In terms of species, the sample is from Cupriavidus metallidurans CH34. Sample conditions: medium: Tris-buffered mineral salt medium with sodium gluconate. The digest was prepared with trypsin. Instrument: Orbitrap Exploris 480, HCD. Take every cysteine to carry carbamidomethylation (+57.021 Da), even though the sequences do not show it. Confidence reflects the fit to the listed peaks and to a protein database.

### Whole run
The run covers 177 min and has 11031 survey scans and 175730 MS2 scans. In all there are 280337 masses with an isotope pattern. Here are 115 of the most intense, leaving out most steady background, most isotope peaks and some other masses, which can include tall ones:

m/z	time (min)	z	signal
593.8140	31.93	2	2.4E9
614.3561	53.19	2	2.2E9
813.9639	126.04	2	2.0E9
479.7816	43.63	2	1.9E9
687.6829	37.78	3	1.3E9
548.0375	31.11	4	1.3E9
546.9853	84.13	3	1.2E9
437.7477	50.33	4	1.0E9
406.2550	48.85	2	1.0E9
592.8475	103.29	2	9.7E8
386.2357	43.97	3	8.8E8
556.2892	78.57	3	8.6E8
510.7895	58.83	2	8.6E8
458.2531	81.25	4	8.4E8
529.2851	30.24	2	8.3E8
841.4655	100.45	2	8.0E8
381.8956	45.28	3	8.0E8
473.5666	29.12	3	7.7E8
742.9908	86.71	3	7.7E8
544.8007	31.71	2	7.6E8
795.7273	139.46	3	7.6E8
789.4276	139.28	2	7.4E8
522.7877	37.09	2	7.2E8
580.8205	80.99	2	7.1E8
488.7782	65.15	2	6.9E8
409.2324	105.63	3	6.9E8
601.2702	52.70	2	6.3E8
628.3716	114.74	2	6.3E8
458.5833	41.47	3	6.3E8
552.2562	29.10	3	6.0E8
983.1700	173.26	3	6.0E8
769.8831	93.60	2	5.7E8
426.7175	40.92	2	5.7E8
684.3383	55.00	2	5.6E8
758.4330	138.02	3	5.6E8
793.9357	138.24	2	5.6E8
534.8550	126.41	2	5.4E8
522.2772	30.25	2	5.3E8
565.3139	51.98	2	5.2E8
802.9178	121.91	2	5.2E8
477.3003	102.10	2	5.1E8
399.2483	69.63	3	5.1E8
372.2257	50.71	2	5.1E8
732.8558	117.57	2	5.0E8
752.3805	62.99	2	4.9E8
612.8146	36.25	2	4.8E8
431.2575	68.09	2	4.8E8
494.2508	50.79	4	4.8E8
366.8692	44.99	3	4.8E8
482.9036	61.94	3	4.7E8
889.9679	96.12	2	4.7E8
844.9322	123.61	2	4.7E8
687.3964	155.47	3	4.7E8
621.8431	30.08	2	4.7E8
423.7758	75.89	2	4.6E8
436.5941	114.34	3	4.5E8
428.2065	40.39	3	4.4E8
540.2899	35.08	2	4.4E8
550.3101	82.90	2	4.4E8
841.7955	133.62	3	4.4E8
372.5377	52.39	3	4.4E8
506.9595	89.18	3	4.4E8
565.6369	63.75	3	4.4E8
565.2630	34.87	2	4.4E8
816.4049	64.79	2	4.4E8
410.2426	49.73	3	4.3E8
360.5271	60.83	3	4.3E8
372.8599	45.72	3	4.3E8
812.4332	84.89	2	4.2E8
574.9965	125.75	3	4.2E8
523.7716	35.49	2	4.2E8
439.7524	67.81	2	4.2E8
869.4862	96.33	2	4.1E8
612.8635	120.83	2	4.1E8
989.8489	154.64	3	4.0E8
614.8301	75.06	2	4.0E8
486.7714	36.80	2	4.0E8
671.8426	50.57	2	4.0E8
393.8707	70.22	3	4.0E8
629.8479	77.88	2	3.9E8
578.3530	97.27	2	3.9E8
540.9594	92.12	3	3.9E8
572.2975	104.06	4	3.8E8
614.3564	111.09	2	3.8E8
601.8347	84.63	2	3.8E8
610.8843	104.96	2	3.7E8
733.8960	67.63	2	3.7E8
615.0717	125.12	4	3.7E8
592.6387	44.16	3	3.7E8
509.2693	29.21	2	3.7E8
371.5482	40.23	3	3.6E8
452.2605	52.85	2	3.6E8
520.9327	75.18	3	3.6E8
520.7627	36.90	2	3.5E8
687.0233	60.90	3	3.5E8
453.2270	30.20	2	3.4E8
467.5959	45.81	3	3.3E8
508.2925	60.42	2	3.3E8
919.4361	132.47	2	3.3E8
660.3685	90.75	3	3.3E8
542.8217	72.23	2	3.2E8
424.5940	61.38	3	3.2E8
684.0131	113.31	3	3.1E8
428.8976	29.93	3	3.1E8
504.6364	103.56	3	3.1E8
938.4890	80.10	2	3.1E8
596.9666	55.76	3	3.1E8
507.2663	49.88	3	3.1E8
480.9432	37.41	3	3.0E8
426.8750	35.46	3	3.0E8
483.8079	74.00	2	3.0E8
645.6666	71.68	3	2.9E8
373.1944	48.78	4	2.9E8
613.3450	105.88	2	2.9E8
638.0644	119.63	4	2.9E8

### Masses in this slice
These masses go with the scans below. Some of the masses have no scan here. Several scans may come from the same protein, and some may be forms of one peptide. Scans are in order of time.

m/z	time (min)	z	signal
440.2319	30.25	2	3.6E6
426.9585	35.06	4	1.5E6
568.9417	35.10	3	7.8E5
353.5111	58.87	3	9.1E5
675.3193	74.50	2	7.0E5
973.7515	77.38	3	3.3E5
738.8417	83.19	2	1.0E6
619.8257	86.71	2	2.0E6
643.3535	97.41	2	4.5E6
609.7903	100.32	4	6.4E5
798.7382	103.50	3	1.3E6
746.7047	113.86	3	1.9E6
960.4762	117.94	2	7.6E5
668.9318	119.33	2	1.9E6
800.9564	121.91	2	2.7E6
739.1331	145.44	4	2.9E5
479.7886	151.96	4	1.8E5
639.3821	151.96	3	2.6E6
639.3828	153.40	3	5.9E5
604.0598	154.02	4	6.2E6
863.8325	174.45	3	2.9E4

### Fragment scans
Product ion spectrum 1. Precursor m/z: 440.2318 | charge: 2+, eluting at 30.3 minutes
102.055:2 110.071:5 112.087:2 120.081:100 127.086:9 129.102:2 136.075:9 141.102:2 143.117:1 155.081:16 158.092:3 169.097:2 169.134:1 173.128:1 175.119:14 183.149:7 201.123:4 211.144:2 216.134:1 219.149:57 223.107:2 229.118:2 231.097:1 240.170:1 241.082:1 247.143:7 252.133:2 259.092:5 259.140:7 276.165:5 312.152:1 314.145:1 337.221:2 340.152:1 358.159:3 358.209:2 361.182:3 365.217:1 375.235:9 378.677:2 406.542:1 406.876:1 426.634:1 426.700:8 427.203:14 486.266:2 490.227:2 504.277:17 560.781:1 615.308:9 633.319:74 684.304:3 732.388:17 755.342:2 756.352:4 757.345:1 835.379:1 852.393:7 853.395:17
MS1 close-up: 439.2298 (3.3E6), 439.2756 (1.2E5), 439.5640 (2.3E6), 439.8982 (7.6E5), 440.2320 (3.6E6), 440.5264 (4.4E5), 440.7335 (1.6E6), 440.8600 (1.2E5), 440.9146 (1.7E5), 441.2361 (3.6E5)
Peaks accounted for: 175.12 [y1 +R]; 276.17 [y2 +T]; 375.24 [y3 +V]; 504.28 [y4 +E]; 633.32 [y5 +E]; 732.39 [y6 +V]; 247.14 [b2 +FV]; 158.09 [y1-NH3]; 259.14 [y2-NH3]; 358.21 [y3-NH3]; 486.27 [y4-H2O]; 615.31 [y5-H2O]; 219.15 [a2]; 173.13 [VT-CO internal]; 201.12 [VT internal]; 229.12 [VE internal]; 231.10 [EE-CO internal]; 241.08 [EE-H2O internal]; 259.09 [EE internal]; 340.15 [VEE-H2O internal]; 358.16 [VEE internal]; 102.06 [imm(E)]; 112.09 [imm(R-NH3)]; 120.08 [imm(F)]
Top candidate: FVEEVTR - confident, 99%

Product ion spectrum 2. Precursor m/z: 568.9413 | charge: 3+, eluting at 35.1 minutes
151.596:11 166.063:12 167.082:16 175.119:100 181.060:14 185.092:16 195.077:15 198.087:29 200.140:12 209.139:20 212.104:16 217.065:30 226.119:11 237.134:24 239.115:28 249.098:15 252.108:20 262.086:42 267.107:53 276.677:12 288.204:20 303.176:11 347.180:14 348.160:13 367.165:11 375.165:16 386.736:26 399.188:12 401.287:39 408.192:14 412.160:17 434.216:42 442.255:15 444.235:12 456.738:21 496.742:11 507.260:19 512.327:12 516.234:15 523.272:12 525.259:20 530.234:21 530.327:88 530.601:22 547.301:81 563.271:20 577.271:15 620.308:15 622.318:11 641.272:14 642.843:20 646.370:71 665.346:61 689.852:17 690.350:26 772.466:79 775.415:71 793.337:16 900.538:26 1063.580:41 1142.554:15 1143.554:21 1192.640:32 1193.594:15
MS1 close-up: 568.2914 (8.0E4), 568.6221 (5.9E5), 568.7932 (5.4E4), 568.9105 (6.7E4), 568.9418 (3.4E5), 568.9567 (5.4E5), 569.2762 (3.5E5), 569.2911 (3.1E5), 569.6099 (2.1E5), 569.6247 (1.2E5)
Peaks accounted for: 175.12 [y1 +R]; 303.18 [y2 +Q]; 434.22 [y3 +M]; 547.30 [y4 +L]; 646.37 [y5 +V]; 775.42 [y6 +E]; 456.74 [y7(2+) +H]; 507.26 [y8(2+) +T]; 1142.55 [y9 +E]; 689.85 [y11(2+) +HV]; 530.60 [y13(3+) +PN]; 793.34 [b7]; 530.23 [b9(2+) +HE]; 195.08 [b2-H2O]; 185.09 [a2]; 563.27 [precursor-NH3(3+)]; 577.27 [PNHVE internal]; 690.35 [y11(2+) iso1]
Top candidate: DPNHVETHEVLMQR - confident, 99%

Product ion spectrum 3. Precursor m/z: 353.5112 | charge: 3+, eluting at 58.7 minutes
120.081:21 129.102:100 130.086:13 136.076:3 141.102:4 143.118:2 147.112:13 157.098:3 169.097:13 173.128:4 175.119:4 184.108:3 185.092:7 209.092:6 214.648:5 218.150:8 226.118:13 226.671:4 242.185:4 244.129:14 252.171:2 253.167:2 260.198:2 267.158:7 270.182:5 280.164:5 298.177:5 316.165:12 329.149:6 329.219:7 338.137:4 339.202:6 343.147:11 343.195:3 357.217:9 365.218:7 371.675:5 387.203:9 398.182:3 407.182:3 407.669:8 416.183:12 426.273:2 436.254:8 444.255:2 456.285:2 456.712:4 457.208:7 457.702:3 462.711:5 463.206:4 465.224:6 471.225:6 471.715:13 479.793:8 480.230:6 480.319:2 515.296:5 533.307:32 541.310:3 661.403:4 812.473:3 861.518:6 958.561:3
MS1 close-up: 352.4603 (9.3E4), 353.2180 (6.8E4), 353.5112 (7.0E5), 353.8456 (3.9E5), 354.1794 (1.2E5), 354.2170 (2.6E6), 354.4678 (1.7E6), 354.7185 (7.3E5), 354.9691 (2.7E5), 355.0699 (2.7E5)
Peaks accounted for: none made
Top candidate: none found
Part of the spectrum fits: VDKIPSLKPAFAK (4+), giving 147.11 [y1]; 218.15 [y2]; 343.20 [b3]; 365.22 [y3]; 436.25 [y4]; 456.29 [b4]; 533.31 [y5]; 661.40 [y6]; 861.52 [y8]

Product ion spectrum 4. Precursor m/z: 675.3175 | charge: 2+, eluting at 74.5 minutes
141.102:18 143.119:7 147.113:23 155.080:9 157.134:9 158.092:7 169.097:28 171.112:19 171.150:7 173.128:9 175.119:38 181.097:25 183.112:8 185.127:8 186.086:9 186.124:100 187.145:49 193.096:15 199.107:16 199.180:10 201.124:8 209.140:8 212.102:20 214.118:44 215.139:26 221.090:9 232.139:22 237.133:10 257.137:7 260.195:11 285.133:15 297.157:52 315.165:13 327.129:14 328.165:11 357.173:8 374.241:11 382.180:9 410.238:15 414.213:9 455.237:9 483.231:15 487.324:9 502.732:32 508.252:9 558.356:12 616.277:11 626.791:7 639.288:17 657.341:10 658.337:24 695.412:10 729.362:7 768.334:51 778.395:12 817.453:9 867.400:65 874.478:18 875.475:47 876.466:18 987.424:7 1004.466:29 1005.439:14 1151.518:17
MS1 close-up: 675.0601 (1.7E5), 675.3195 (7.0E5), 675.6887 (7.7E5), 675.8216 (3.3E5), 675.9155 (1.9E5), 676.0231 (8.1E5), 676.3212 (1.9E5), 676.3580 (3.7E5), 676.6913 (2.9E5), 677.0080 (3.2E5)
Peaks accounted for: 175.12 [y1 +R]; 232.14 [y2 +G]; 508.25 [y4 +FE]; 639.29 [y5 +M]; 768.33 [y6 +E]; 867.40 [y7 +V]; 1004.47 [y8 +H]; 502.73 [y8(2+)]; 1151.52 [y9 +F]; 626.79 [y10(2+) +T]; 199.11 [b2 +PT]; 483.23 [b4 +FH]; 158.09 [y1-NH3]; 987.42 [y8-NH3]; 181.10 [b2-H2O]; 328.17 [b3-H2O]; 171.11 [a2]; 455.24 [a4]
Top candidate: PTFHVEMFEGR - confident, 99%

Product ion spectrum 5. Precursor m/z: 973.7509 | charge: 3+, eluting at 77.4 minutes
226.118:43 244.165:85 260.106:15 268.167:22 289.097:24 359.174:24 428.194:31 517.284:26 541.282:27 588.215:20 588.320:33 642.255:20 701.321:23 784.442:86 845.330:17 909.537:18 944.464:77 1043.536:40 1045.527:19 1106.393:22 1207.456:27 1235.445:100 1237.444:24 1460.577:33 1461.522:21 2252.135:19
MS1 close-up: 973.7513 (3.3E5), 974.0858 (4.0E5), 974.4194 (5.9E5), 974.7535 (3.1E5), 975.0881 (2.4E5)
Peaks accounted for: 244.17 [y2 +PK]; 517.28 [y4 +CI]; 588.32 [y5 +A]; 784.44 [y7 +PV]; 944.46 [y8 +C]; 1043.54 [y9 +V]; 1106.39 [b9]; 1235.45 [b10 +E]; 1460.58 [b12 +PQ]; 1207.46 [a10]; 226.12 [PQ internal]; 260.11 [CV internal]; 268.17 [PVA internal]; 289.10 [QC internal]; 428.19 [CPVA internal]; 541.28 [PVACI internal]
Top candidate: CTECVGHFDEPQCQQVCPVACIPK - fairly confident, 90%

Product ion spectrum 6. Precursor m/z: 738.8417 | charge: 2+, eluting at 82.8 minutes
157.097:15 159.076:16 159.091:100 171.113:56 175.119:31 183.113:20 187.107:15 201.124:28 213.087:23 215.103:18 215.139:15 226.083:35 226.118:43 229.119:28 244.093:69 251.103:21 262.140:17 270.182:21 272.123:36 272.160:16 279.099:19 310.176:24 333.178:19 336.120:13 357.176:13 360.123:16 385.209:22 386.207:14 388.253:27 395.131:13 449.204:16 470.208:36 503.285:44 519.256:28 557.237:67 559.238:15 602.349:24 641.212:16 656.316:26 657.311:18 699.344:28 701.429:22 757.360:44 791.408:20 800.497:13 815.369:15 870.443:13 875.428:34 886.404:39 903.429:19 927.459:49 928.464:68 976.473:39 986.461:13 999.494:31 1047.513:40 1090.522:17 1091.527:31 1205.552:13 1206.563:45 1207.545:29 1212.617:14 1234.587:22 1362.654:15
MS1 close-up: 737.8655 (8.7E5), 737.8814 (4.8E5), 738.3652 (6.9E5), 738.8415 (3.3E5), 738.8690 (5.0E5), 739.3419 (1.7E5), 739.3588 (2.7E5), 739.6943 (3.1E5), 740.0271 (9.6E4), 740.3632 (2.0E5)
Peaks accounted for: 262.14 [y2 +DK]; 333.18 [y3 +A]; 519.26 [y4 +W]; 875.43 [y8]; 976.47 [y9 +T]; 1047.51 [y10 +A]; 244.09 [b2 +EN]; 226.08 [b2-H2O]; 357.18 [GGEL internal]; 159.09 [imm(W)]
Top candidate: ENWATGGELWADK - confident, 99%

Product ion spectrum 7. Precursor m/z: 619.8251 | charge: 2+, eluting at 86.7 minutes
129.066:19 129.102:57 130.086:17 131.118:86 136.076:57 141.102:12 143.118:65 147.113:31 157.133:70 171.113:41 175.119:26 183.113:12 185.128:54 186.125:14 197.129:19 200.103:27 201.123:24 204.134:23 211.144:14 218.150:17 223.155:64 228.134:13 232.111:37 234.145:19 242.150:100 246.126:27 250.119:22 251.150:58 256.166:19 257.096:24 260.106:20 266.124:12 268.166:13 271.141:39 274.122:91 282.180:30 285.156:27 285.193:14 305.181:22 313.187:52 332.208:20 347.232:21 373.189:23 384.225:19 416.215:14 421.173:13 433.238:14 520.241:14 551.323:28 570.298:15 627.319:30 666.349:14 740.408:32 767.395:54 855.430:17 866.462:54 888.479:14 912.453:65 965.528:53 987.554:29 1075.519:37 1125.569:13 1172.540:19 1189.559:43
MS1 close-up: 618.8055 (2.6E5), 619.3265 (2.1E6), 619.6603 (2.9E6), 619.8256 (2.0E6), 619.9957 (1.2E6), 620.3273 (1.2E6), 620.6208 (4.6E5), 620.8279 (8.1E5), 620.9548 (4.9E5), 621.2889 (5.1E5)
Peaks accounted for: 147.11 [y1 +K]; 234.15 [y2 +S]; 347.23 [y3 +L]; 551.32 [y5 +GF]; 666.35 [y6 +D]; 767.40 [y7 +T]; 866.46 [y8 +V]; 965.53 [y9 +V]; 1125.57 [y10 +C]; 274.12 [b2 +LC]; 373.19 [b3 +V]; 129.10 [y1-H2O]; 130.09 [y1-NH3]; 246.13 [a2]; 421.17 [TDGF internal]
Top candidate: LCVVTDGFLSK - confident, 99%
Apparently also in the isolation window: GAIAALGINYGDLGHQTGK (3+), giving 129.07 [b2]; 204.13 [y2]; 242.15 [b3]; 305.18 [y3]; 313.19 [b4]; 384.23 [b5]; 433.24 [y4]; 570.30 [y5]; 627.32 [y6]; 740.41 [y7]; 855.43 [y8]; 912.45 [y9]; 1075.52 [y10]; 1189.56 [y11]

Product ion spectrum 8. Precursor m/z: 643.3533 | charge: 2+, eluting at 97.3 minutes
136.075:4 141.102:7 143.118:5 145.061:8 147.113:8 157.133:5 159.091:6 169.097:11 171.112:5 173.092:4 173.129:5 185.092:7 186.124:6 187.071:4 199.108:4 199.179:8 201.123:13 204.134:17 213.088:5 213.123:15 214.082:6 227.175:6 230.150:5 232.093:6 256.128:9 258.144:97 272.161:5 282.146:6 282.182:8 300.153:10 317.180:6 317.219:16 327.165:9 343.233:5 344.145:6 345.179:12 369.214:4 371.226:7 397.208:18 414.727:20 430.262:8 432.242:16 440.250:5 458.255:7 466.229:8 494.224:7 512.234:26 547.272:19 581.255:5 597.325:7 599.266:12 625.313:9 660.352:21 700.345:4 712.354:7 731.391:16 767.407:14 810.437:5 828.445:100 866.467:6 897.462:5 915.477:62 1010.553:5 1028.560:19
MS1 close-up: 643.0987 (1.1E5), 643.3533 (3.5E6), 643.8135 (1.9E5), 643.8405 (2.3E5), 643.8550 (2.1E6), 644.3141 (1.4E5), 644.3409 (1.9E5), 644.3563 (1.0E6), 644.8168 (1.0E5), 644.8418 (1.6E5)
Peaks accounted for: 147.11 [y1 +K]; 204.13 [y2 +G]; 317.22 [y3 +L]; 432.24 [y4 +D]; 547.27 [y5 +D]; 660.35 [y6 +L]; 731.39 [y7 +A]; 828.45 [y8 +P]; 414.73 [y8(2+)]; 915.48 [y9 +S]; 1028.56 [y10 +L]; 145.06 [b2 +SG]; 258.14 [b3 +L]; 371.23 [b4 +L]; 458.26 [b5 +S]; 186.12 [y2-H2O]; 810.44 [y8-H2O]; 897.46 [y9-H2O]; 1010.55 [y10-H2O]; 440.25 [b5-H2O]; 230.15 [a3]; 343.23 [a4]; 430.26 [a5]; 141.10 [PA-CO internal]; 143.12 [GL-CO internal]; 169.10 [PA internal]; 171.11 [GL internal]; 173.13 [LS-CO internal]; 185.09 [SP internal]; 199.18 [LL-CO internal]; 201.12 [LS internal]; 227.18 [LL internal]; 256.13 [SPA internal]; 282.18 [PAL internal]; 300.15 [ALD internal]; 344.15 [LDD internal]; 369.21 [LSPA internal]; 397.21 [PALD internal]; 512.23 [PALDD internal]
Top candidate: SGLLSPALDDLGK - confident, 99%

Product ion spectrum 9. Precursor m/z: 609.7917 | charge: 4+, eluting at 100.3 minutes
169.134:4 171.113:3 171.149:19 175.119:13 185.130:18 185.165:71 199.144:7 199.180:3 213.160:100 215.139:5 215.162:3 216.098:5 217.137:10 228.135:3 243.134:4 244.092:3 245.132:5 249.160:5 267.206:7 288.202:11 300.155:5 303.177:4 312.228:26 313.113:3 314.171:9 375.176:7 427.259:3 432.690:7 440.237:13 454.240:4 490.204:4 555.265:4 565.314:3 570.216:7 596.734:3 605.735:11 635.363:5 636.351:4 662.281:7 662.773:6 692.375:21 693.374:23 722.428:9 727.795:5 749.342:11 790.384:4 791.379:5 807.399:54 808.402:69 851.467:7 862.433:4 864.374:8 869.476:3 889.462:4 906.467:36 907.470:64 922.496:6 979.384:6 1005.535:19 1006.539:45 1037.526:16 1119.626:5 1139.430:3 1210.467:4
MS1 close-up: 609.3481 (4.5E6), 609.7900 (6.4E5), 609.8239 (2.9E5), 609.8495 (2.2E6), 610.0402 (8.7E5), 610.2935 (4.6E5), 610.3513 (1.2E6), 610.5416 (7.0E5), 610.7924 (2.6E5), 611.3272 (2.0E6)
Peaks accounted for: 175.12 [y1 +R]; 303.18 [y3 +GA]; 440.24 [y4 +H]; 555.27 [y5 +D]; 749.34 [y7 +GH]; 375.18 [y7(2+)]; 864.37 [y8 +N(+0.98)]; 432.69 [y8(2+)]; 490.20 [y9(2+) +D]; 1139.43 [y10 +C]; 570.22 [y10(2+)]; 1210.47 [y11 +A]; 605.74 [y11(2+)]; 662.28 [y12(2+) +L]; 727.80 [y13(2+) +M]; 185.13 [b2 +AL]; 314.17 [b3 +E]; 427.26 [b4 +L]; 869.48 [b8]; 596.73 [y11-H2O(2+)]; 851.47 [b8-H2O]
Top candidate: ALELLSQNLMLACDN(+0.98)GHDHGAR - confident, 99%

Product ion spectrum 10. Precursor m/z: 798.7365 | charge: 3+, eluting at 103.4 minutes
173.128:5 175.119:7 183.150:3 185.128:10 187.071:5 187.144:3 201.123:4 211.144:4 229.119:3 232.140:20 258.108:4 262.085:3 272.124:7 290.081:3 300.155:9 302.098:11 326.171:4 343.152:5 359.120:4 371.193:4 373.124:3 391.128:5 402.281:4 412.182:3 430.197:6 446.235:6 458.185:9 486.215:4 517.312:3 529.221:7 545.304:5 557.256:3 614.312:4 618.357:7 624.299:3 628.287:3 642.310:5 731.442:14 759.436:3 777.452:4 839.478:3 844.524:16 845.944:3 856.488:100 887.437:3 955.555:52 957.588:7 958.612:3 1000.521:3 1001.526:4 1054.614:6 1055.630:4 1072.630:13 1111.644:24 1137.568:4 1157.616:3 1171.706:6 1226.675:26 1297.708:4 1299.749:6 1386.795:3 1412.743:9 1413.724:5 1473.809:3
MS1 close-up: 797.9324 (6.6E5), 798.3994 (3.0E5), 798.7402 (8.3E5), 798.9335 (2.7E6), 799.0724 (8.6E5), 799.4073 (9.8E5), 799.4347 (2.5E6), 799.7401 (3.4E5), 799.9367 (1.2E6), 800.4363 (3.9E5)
Peaks accounted for: 175.12 [y1 +R]; 402.28 [y3 +VK]; 517.31 [y4 +D]; 618.36 [y5 +T]; 731.44 [y6 +I]; 844.52 [y7 +I]; 1072.63 [y9 +DI]; 1171.71 [y10 +V]; 1299.75 [y12 +GA]; 1386.80 [y13 +S]; 845.94 [y16(2+) +GCS]; 201.12 [b2 +VT]; 1054.61 [y9-H2O]; 173.13 [a2]
Top candidate: VTCETLGCSSGAVDIIITDVKR - confident, 99%

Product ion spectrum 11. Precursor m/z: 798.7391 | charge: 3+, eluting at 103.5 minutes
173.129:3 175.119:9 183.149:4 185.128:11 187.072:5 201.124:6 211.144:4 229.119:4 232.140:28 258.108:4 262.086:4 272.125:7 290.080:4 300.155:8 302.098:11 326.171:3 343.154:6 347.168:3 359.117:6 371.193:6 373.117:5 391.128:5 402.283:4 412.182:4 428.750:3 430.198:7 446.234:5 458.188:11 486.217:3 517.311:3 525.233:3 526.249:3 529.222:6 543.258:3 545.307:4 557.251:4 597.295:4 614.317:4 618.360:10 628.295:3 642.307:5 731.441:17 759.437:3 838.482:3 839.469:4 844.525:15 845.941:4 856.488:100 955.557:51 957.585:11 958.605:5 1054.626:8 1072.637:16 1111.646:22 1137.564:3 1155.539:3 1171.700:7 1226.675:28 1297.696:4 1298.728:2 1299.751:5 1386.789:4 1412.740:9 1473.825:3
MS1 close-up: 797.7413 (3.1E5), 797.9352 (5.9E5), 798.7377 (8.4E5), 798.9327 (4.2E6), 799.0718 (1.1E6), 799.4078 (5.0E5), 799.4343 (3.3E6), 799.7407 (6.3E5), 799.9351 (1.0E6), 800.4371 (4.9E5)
Same precursor as scan 10 and at about the same time. The peaks in common include that scan's y5, y6, y7, y9, y10, y12, y13 and y16(2+).
Peaks accounted for: 175.12 [y1 +R]; 402.28 [y3 +VK]; 517.31 [y4 +D]; 618.36 [y5 +T]; 731.44 [y6 +I]; 844.53 [y7 +I]; 1072.64 [y9 +DI]; 1171.70 [y10 +V]; 1299.75 [y12 +GA]; 1386.79 [y13 +S]; 1473.83 [y14 +S]; 845.94 [y16(2+) +GC]; 201.12 [b2 +VT]; 1054.63 [y9-H2O]; 173.13 [a2]; 373.12 [TCE-H2O internal]; 391.13 [TCE internal]
Top candidate: VTCETLGCSSGAVDIIITDVKR - confident, 99%

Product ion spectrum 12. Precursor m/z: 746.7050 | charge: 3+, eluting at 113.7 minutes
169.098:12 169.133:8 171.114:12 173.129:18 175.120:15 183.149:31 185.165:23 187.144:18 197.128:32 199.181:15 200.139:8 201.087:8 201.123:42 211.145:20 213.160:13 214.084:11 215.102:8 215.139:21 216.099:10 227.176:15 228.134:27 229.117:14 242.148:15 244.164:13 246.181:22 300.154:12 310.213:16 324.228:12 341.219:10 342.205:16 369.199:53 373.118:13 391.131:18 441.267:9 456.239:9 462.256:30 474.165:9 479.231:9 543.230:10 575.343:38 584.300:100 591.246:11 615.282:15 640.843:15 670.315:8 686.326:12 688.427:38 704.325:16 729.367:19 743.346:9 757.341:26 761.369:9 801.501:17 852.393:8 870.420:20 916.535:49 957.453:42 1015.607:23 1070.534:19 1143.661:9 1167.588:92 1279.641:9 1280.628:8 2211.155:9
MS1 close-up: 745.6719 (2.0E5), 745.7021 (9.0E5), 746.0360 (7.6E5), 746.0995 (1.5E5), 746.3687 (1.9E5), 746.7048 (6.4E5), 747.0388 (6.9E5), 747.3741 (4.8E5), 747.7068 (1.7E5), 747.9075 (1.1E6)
Relative to scan 10, the neutral mass is about 156.09 Da lighter. The peaks in common include scan 10's b2. Moved by the same mass: that scan's y3 to 246.18 (y2 here), y5 to 462.26 (y4 here), y6 to 575.34 (y5 here), y7 to 688.43 (y6 here), y9 to 916.54 (y8 here).
Peaks accounted for: 246.18 [y2 +VK]; 462.26 [y4 +TD]; 575.34 [y5 +I]; 688.43 [y6 +I]; 801.50 [y7 +I]; 916.54 [y8 +D]; 1015.61 [y9 +V]; 1143.66 [y11 +GA]; 201.12 [b2 +VT]; 591.25 [b5 +CET]; 704.33 [b6 +L]; 686.33 [b6-H2O]; 743.35 [b7-H2O]; 173.13 [a2]; 216.10 [SGA internal]; 228.13 [GAV internal]; 342.21 [DII internal]; 373.12 [TCE-H2O internal]; 391.13 [TCE internal]
Top candidate: VTCETLGCSSGAVDIIITDVK - confident, 99%

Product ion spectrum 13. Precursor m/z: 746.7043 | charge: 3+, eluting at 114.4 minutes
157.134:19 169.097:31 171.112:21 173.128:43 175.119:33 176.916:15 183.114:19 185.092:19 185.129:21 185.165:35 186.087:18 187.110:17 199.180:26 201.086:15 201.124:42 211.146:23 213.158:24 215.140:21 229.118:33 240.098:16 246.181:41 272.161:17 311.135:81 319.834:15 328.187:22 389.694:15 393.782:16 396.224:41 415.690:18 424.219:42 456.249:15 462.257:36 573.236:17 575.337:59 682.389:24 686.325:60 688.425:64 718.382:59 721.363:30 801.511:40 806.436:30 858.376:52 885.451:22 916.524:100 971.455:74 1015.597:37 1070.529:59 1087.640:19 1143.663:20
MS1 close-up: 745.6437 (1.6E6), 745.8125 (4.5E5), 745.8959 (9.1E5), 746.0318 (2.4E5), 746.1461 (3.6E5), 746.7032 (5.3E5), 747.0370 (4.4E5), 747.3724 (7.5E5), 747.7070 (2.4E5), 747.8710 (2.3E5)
The same precursor as scan 12. The peaks in common include that scan's y2, y4, y5, y6, y7, y8, y9 and y11.
Peaks accounted for: 246.18 [y2 +VK]; 462.26 [y4 +TD]; 575.34 [y5 +I]; 688.43 [y6 +I]; 801.51 [y7 +I]; 916.52 [y8 +D]; 1015.60 [y9 +V]; 1143.66 [y11 +GA]; 201.12 [b2 +VT]; 183.11 [b2-H2O]; 573.24 [b5-H2O]; 686.33 [b6-H2O]; 173.13 [a2]; 272.16 [TLG internal]; 328.19 [VDI internal]
Top candidate: VTCETLGCSSGAVDIIITDVK - fairly confident, 90%

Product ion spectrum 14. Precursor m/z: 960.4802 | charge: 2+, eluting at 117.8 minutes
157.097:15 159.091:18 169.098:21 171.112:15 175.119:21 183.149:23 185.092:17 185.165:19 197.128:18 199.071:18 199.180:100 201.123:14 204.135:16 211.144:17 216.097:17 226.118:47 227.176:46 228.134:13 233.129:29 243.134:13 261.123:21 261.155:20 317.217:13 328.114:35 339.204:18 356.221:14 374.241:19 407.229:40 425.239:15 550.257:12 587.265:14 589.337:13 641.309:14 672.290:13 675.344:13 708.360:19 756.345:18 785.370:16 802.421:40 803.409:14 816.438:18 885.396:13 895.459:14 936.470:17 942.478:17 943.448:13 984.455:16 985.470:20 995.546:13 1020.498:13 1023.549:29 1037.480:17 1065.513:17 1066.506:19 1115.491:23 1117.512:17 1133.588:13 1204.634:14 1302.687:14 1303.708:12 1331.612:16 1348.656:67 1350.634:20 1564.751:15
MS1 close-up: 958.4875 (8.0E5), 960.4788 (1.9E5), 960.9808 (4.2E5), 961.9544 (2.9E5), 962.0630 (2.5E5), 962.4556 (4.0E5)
Peaks accounted for: 204.14 [y2 +GK]; 317.22 [y3 +L]; 708.36 [y6 +DEF]; 936.47 [y8 +EV]; 1065.51 [y9 +E]; 1348.66 [y12 +PSV]; 1564.75 [y14 +SE]; 227.18 [b2 +LI]; 356.22 [b3 +E]; 425.24 [b4-H2O]; 199.18 [a2]
Top candidate: LIESEPSVEEVDEFLGK - confident, 99%

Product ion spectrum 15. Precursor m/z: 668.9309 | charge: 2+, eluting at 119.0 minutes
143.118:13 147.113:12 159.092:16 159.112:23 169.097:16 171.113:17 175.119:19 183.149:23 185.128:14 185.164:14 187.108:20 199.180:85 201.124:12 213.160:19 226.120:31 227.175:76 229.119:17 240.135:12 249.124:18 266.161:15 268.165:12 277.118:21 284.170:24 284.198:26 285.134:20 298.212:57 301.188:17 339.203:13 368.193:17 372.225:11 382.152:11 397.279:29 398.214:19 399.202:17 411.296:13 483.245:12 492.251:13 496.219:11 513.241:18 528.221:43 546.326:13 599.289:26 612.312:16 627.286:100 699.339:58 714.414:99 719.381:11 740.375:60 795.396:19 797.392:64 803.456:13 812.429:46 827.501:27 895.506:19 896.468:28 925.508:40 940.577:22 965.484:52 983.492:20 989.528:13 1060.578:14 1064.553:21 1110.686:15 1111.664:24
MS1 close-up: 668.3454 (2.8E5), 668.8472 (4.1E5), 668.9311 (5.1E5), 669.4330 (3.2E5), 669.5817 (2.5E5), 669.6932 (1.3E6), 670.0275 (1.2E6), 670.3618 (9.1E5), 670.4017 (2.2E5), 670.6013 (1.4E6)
Peaks accounted for: 147.11 [y1 +K]; 546.33 [y5]; 714.41 [y7 +PA]; 827.50 [y8 +L]; 940.58 [y9 +L]; 1110.69 [y11 +AV]; 227.18 [b2 +LI]; 298.21 [b3 +A]; 397.28 [b4 +V]; 199.18 [a2]; 240.14 [PAA internal]; 284.20 [IAV internal]; 368.19 [PAAQ internal]
Top candidate: LIAVLLPAAQSLK - confident, 99%
Apparently also in the isolation window: HFDQVIGVSVLLSVDNHK (3+), giving 284.17 [y2]; 285.13 [b2]; 398.21 [y3]; 513.24 [y4]; 528.22 [b4]; 612.31 [y5]; 627.29 [b5]; 699.34 [y6]; 740.38 [b6]; 797.39 [b7]; 812.43 [y7]; 925.51 [y8]; 983.49 [b9]

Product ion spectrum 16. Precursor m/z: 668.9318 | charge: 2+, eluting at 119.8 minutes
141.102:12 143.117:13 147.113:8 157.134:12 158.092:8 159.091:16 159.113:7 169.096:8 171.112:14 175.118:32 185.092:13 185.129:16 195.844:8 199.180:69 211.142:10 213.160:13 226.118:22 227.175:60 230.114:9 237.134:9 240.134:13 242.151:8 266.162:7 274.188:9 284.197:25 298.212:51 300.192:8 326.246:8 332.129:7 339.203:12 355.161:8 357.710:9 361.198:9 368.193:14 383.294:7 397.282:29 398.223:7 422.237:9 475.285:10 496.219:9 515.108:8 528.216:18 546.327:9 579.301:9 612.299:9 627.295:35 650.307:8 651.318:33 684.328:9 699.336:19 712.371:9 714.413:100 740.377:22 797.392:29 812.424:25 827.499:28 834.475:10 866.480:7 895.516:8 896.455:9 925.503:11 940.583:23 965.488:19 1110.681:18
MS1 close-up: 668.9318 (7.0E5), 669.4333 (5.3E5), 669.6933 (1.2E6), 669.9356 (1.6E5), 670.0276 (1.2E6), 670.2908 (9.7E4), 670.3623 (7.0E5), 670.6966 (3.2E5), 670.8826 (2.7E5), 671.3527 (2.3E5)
Same precursor as scan 15. Shared peaks include scan 15's b3, b4, y1, y5, y7, y8, y9 and y11.
Peaks accounted for: 147.11 [y1 +K]; 475.29 [y4 +QSL]; 546.33 [y5 +A]; 714.41 [y7 +PA]; 357.71 [y7(2+)]; 827.50 [y8 +L]; 940.58 [y9 +L]; 1110.68 [y11 +AV]; 227.18 [b2 +LI]; 298.21 [b3 +A]; 397.28 [b4 +V]; 199.18 [a2]; 240.13 [PAA internal]; 284.20 [IAV internal]; 326.25 [VLL internal]; 368.19 [PAAQ internal]
Top candidate: LIAVLLPAAQSLK - confident, 99%
Apparently also in the isolation window: HFDQVIGVSVLLSVDNHK (3+), giving 528.22 [b4]; 740.38 [b6]; 797.39 [b7]; 812.42 [y7]; 925.50 [y8]

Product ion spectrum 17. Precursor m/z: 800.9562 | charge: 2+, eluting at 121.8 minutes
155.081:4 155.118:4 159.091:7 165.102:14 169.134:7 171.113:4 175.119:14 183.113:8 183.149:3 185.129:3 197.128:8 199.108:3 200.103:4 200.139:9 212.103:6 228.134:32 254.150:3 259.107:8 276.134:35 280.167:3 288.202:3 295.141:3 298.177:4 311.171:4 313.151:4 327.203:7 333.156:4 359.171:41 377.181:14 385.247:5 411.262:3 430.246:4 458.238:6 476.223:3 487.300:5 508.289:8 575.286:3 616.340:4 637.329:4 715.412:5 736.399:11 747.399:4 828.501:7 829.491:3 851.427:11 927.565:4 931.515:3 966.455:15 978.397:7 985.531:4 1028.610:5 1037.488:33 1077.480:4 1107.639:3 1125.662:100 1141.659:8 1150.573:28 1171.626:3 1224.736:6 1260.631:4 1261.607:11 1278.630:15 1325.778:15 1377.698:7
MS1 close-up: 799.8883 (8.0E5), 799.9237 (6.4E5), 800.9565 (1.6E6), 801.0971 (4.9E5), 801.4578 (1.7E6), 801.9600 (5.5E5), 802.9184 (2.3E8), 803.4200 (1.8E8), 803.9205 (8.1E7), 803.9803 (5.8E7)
Peaks accounted for: 175.12 [y1 +R]; 487.30 [y5]; 616.34 [y6 +E]; 715.41 [y7 +V]; 828.50 [y8 +I]; 927.57 [y9 +V]; 1028.61 [y10 +T]; 1125.66 [y11 +P]; 1224.74 [y12 +V]; 1325.78 [y13 +T]; 276.13 [b2 +FQ]; 377.18 [b3 +T]; 1107.64 [y11-H2O]; 259.11 [b2-NH3]; 359.17 [b3-H2O]; 458.24 [b4-H2O]; 169.13 [VP-CO internal]; 171.11 [LG internal]; 197.13 [VP internal]; 199.11 [PT internal]; 200.10 [GAA internal]; 280.17 [TVP-H2O internal]; 298.18 [TVP internal]; 411.26 [PTVI internal]
Top candidate: FQTVPTVIVELGAAR - confident, 99%

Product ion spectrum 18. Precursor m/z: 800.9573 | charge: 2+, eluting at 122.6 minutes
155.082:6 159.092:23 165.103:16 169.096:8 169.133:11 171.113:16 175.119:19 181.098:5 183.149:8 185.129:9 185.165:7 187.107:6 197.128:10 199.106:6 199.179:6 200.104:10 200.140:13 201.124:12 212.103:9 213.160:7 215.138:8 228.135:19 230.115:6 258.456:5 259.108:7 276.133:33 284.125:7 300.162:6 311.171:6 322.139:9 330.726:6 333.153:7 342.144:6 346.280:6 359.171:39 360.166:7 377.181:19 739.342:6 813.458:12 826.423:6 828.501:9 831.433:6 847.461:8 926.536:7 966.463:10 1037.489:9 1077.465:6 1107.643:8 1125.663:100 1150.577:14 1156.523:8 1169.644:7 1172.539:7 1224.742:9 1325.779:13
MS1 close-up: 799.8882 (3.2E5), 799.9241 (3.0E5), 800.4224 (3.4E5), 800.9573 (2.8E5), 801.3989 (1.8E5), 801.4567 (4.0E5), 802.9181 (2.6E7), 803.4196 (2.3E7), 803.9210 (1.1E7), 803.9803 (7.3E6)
The same precursor as scan 17. Recurring here: scan 17's b2, b3, y1, y8, y11, y12 and y13.
Peaks accounted for: 175.12 [y1 +R]; 828.50 [y8]; 1125.66 [y11 +PTV]; 1224.74 [y12 +V]; 1325.78 [y13 +T]; 276.13 [b2 +FQ]; 377.18 [b3 +T]; 300.16 [y3-NH3]; 1107.64 [y11-H2O]; 259.11 [b2-NH3]; 359.17 [b3-H2O]; 169.13 [VP-CO internal]; 171.11 [LG internal]; 181.10 [PT-H2O internal]; 185.17 [VI-CO internal]; 197.13 [VP internal]; 199.11 [PT internal]; 200.10 [GAA internal]; 201.12 [TV internal]; 212.10 [QT-H2O internal]; 213.16 [VI internal]; 230.12 [QT internal]
Top candidate: FQTVPTVIVELGAAR - fairly confident, 90%

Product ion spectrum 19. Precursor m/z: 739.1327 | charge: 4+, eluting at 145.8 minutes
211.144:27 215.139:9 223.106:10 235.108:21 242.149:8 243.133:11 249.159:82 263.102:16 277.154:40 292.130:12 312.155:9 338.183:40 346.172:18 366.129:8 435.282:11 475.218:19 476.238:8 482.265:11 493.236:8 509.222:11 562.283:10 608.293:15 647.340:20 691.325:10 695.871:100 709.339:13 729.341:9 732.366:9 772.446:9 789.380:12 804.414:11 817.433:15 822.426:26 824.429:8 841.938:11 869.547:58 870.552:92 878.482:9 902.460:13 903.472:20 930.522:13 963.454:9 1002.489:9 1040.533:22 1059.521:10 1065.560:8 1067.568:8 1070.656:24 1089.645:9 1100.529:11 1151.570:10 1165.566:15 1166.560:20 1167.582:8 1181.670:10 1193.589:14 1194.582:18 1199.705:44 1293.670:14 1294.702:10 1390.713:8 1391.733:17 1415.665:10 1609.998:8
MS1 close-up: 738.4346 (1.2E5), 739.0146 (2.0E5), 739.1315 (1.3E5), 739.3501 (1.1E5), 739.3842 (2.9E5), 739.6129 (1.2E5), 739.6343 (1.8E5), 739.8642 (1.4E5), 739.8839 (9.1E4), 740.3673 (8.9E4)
Peaks accounted for: 476.24 [y4]; 817.43 [y7 +VLE]; 930.52 [y8 +I]; 1067.57 [y9 +H]; 1293.67 [y11 +PE]; 647.34 [y11(2+)]; 1390.71 [y12 +P]; 695.87 [y12(2+)]; 509.22 [b4]; 608.29 [b5 +V]; 709.34 [b6 +T]; 822.43 [b7 +L]; 1165.57 [b10 +IDD]; 691.33 [b6-H2O]; 346.17 [b6-H2O(2+)]; 804.41 [b7-H2O]; 1166.56 [b10 iso1]
Top candidate: HGWQVTLIDDVIADPPEHIVLEATER - fairly confident, 90%

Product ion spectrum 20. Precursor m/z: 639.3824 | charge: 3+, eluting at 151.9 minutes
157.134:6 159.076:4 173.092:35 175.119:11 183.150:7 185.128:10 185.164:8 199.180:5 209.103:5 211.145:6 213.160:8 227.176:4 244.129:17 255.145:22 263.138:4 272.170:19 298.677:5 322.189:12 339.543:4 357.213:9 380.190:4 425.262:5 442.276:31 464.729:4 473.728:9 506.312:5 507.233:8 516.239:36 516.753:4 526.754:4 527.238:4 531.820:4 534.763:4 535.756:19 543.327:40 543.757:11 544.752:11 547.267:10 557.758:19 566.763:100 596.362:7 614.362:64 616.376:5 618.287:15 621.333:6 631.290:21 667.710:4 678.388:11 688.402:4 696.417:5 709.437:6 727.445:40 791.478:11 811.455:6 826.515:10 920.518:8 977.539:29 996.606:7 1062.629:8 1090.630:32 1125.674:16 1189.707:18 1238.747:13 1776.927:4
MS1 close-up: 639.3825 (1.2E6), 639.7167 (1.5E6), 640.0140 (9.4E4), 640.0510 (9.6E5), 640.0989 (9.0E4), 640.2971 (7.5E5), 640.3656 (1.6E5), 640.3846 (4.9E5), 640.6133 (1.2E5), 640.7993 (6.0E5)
Peaks accounted for: 175.12 [y1 +R]; 272.17 [y2 +P]; 442.28 [y4 +GI]; 543.33 [y5 +T]; 614.36 [y6 +A]; 727.45 [y7 +L]; 826.52 [y8 +V]; 996.61 [y10 +GL]; 1125.67 [y11 +E]; 1238.75 [y12 +I]; 688.40 [y13(2+) +H]; 173.09 [b2 +TA]; 244.13 [b3 +A]; 357.21 [b4 +L]; 678.39 [b7 +IAH]; 791.48 [b8 +I]; 920.52 [b9 +E]; 977.54 [b10 +G]; 1090.63 [b11 +L]; 1189.71 [b12 +V]; 255.15 [y2-NH3]; 298.68 [y6-H2O(2+)]; 709.44 [y7-H2O]; 1062.63 [a11]; 157.13 [AL-CO internal]; 159.08 [TG internal]; 183.15 [IP-CO internal]; 185.13 [AL internal]; 185.16 [LV-CO internal]; 199.18 [LI-CO internal]; 209.10 [AH internal]; 211.15 [IP internal]; 213.16 [LV internal]; 227.18 [LI internal]; 322.19 [IAH internal]; 380.19 [HIE internal]
Top candidate: TAALIAHIEGLVLATGIPR - confident, 99%

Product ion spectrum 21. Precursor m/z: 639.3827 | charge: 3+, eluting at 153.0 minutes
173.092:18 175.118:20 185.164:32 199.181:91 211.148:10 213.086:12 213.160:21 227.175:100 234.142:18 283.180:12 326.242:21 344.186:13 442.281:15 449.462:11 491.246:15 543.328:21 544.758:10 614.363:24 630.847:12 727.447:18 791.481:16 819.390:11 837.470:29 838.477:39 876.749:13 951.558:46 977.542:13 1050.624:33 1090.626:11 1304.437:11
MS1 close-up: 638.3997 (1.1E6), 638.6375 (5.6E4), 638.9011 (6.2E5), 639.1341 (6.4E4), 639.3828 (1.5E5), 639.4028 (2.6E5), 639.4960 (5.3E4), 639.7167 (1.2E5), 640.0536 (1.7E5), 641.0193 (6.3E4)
Same precursor as scan 20. Recurring here: scan 20's b8, b10, b11, y1, y4, y5, y6 and y7.
Peaks accounted for: 175.12 [y1 +R]; 442.28 [y4 +GIP]; 543.33 [y5 +T]; 614.36 [y6 +A]; 727.45 [y7 +L]; 173.09 [b2 +TA]; 791.48 [b8]; 977.54 [b10 +EG]; 1090.63 [b11 +L]; 326.24 [LVL internal]
Top candidate: TAALIAHIEGLVLATGIPR - confident, 99%

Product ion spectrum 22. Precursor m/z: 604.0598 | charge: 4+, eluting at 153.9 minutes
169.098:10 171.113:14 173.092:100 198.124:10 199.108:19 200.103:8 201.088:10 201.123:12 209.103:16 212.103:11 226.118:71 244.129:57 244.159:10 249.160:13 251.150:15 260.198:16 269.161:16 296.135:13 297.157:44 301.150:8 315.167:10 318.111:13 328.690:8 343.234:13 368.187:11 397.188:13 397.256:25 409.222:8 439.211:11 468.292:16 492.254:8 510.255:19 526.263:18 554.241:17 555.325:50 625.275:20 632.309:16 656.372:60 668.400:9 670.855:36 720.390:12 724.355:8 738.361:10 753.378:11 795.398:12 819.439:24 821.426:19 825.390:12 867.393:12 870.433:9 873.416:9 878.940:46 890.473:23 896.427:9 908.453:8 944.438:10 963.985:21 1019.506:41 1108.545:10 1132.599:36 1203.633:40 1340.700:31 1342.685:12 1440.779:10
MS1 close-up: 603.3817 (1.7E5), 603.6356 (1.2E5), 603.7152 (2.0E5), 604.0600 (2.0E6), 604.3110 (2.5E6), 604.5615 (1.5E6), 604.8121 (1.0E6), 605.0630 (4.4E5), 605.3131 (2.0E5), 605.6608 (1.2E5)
Peaks accounted for: 260.20 [y2 +LK]; 397.26 [y3 +H]; 468.29 [y4 +A]; 555.33 [y5 +S]; 656.37 [y6 +T]; 328.69 [y6(2+)]; 819.44 [y7 +Y]; 890.47 [y8 +A]; 1019.51 [y9 +E]; 510.26 [y9(2+)]; 1132.60 [y10 +I]; 1203.63 [y11 +A]; 1340.70 [y12 +H]; 670.86 [y12(2+)]; 720.39 [y13(2+) +V]; 821.43 [y15(2+) +AM]; 878.94 [y16(2+) +D]; 963.99 [y18(2+) +GI]; 244.13 [b3 +AAT]; 315.17 [b4 +A]; 269.16 [y5-H2O(2+)]; 226.12 [b3-H2O]; 297.16 [b4-H2O]; 368.19 [b5-H2O]; 526.26 [b7-H2O]; 632.31 [b14-H2O(2+)]; 753.38 [b16-H2O(2+)]; 870.43 [b18-H2O(2+)]; 171.11 [GI internal]; 173.09 [AT internal]; 201.09 [EA internal]; 209.10 [HA internal]; 251.15 [HL internal]; 296.14 [SAH internal]; 301.15 [AATG internal]; 318.11 [DAM internal]; 409.22 [SAHL internal]; 439.21 [AMVH internal]
Top candidate: AATAATGIDAMVHAIEAYTSAHLK - confident, 99%

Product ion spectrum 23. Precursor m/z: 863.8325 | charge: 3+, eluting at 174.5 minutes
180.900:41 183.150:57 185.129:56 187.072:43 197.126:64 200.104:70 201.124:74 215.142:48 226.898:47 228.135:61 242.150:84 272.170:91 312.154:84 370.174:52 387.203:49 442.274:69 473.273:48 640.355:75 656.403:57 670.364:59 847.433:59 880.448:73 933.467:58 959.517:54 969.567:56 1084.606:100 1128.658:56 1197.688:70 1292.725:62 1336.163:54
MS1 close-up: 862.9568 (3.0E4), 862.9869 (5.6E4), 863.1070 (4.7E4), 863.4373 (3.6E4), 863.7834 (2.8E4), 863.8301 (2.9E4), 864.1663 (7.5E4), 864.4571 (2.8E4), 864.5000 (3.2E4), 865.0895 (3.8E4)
Peaks accounted for: 272.17 [y2 +PR]; 442.27 [y4 +GL]; 656.40 [y6 +TL]; 969.57 [y9 +AEL]; 387.20 [b4]
Top candidate: MGVVAPQLLADLAILDAELTLGLPR - fairly confident, 90%

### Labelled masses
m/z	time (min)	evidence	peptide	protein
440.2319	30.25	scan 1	FVEEVTR	Tautomerase (Q1LQ82)
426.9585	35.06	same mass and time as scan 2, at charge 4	DPNHVETHEVLMQR	fdx
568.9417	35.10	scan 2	DPNHVETHEVLMQR	fdx
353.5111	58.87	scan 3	unassigned	-
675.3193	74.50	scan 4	PTFHVEMFEGR	Tautomerase (Q1LQ82)
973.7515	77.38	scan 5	CTECVGHFDEPQCQQVCPVACIPK	fdx
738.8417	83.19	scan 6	ENWATGGELWADK	Tautomerase (Q1LQ82)
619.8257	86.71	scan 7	LCVVTDGFLSK	Iron-containing alcohol dehydrogenase (Q1LDH1)
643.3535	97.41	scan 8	SGLLSPALDDLGK	Iron-containing alcohol dehydrogenase (Q1LDH1)
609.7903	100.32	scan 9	ALELLSQNLMLACDN(+0.98)GHDHGAR	Iron-containing alcohol dehydrogenase (Q1LDH1)
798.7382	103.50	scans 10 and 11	VTCETLGCSSGAVDIIITDVKR	Tautomerase (Q1LQ82)
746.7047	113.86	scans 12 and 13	VTCETLGCSSGAVDIIITDVK	Tautomerase (Q1LQ82)
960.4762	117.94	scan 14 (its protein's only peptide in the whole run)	LIESEPSVEEVDEFLGK	DUF3567 domain-containing protein (Q1LSA5) (rests on one peptide)
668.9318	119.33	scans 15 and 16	LIAVLLPAAQSLK	Iron-containing alcohol dehydrogenase (Q1LDH1)
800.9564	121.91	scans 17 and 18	FQTVPTVIVELGAAR	Iron-containing alcohol dehydrogenase (Q1LDH1)
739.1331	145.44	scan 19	HGWQVTLIDDVIADPPEHIVLEATER	Iron-containing alcohol dehydrogenase (Q1LDH1)
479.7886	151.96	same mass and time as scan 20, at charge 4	TAALIAHIEGLVLATGIPR	Iron-containing alcohol dehydrogenase (Q1LDH1)
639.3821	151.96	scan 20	TAALIAHIEGLVLATGIPR	Iron-containing alcohol dehydrogenase (Q1LDH1)
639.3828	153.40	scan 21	TAALIAHIEGLVLATGIPR	Iron-containing alcohol dehydrogenase (Q1LDH1)
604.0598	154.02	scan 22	AATAATGIDAMVHAIEAYTSAHLK	Iron-containing alcohol dehydrogenase (Q1LDH1)
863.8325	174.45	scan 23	MGVVAPQLLADLAILDAELTLGLPR	Iron-containing alcohol dehydrogenase (Q1LDH1)

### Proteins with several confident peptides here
- Scans 1, 4, 6, 10, 11, 12 and 13: 5 peptides of Tautomerase (Rmet_0808, Q1LQ82). These scans cover residues 2-12 and 20-61 of its 62 residues.
- Scans 2 and 5: 2 peptides of Ferredoxin (4Fe-4S cluster-containing protein) (Fdx-like) (fdx, Q1LRQ4). These scans cover residues 38-75 of its 86 residues.
- Scans 7, 8, 9, 15, 16, 17, 18, 19, 20, 21, 22 and 23: 9 peptides of Iron-containing alcohol dehydrogenase (Rmet_4943, Q1LDH1). These scans cover residues 6-20, 36-85, 108-120, 162-210, 221-242 and 321-339 of its 385 residues.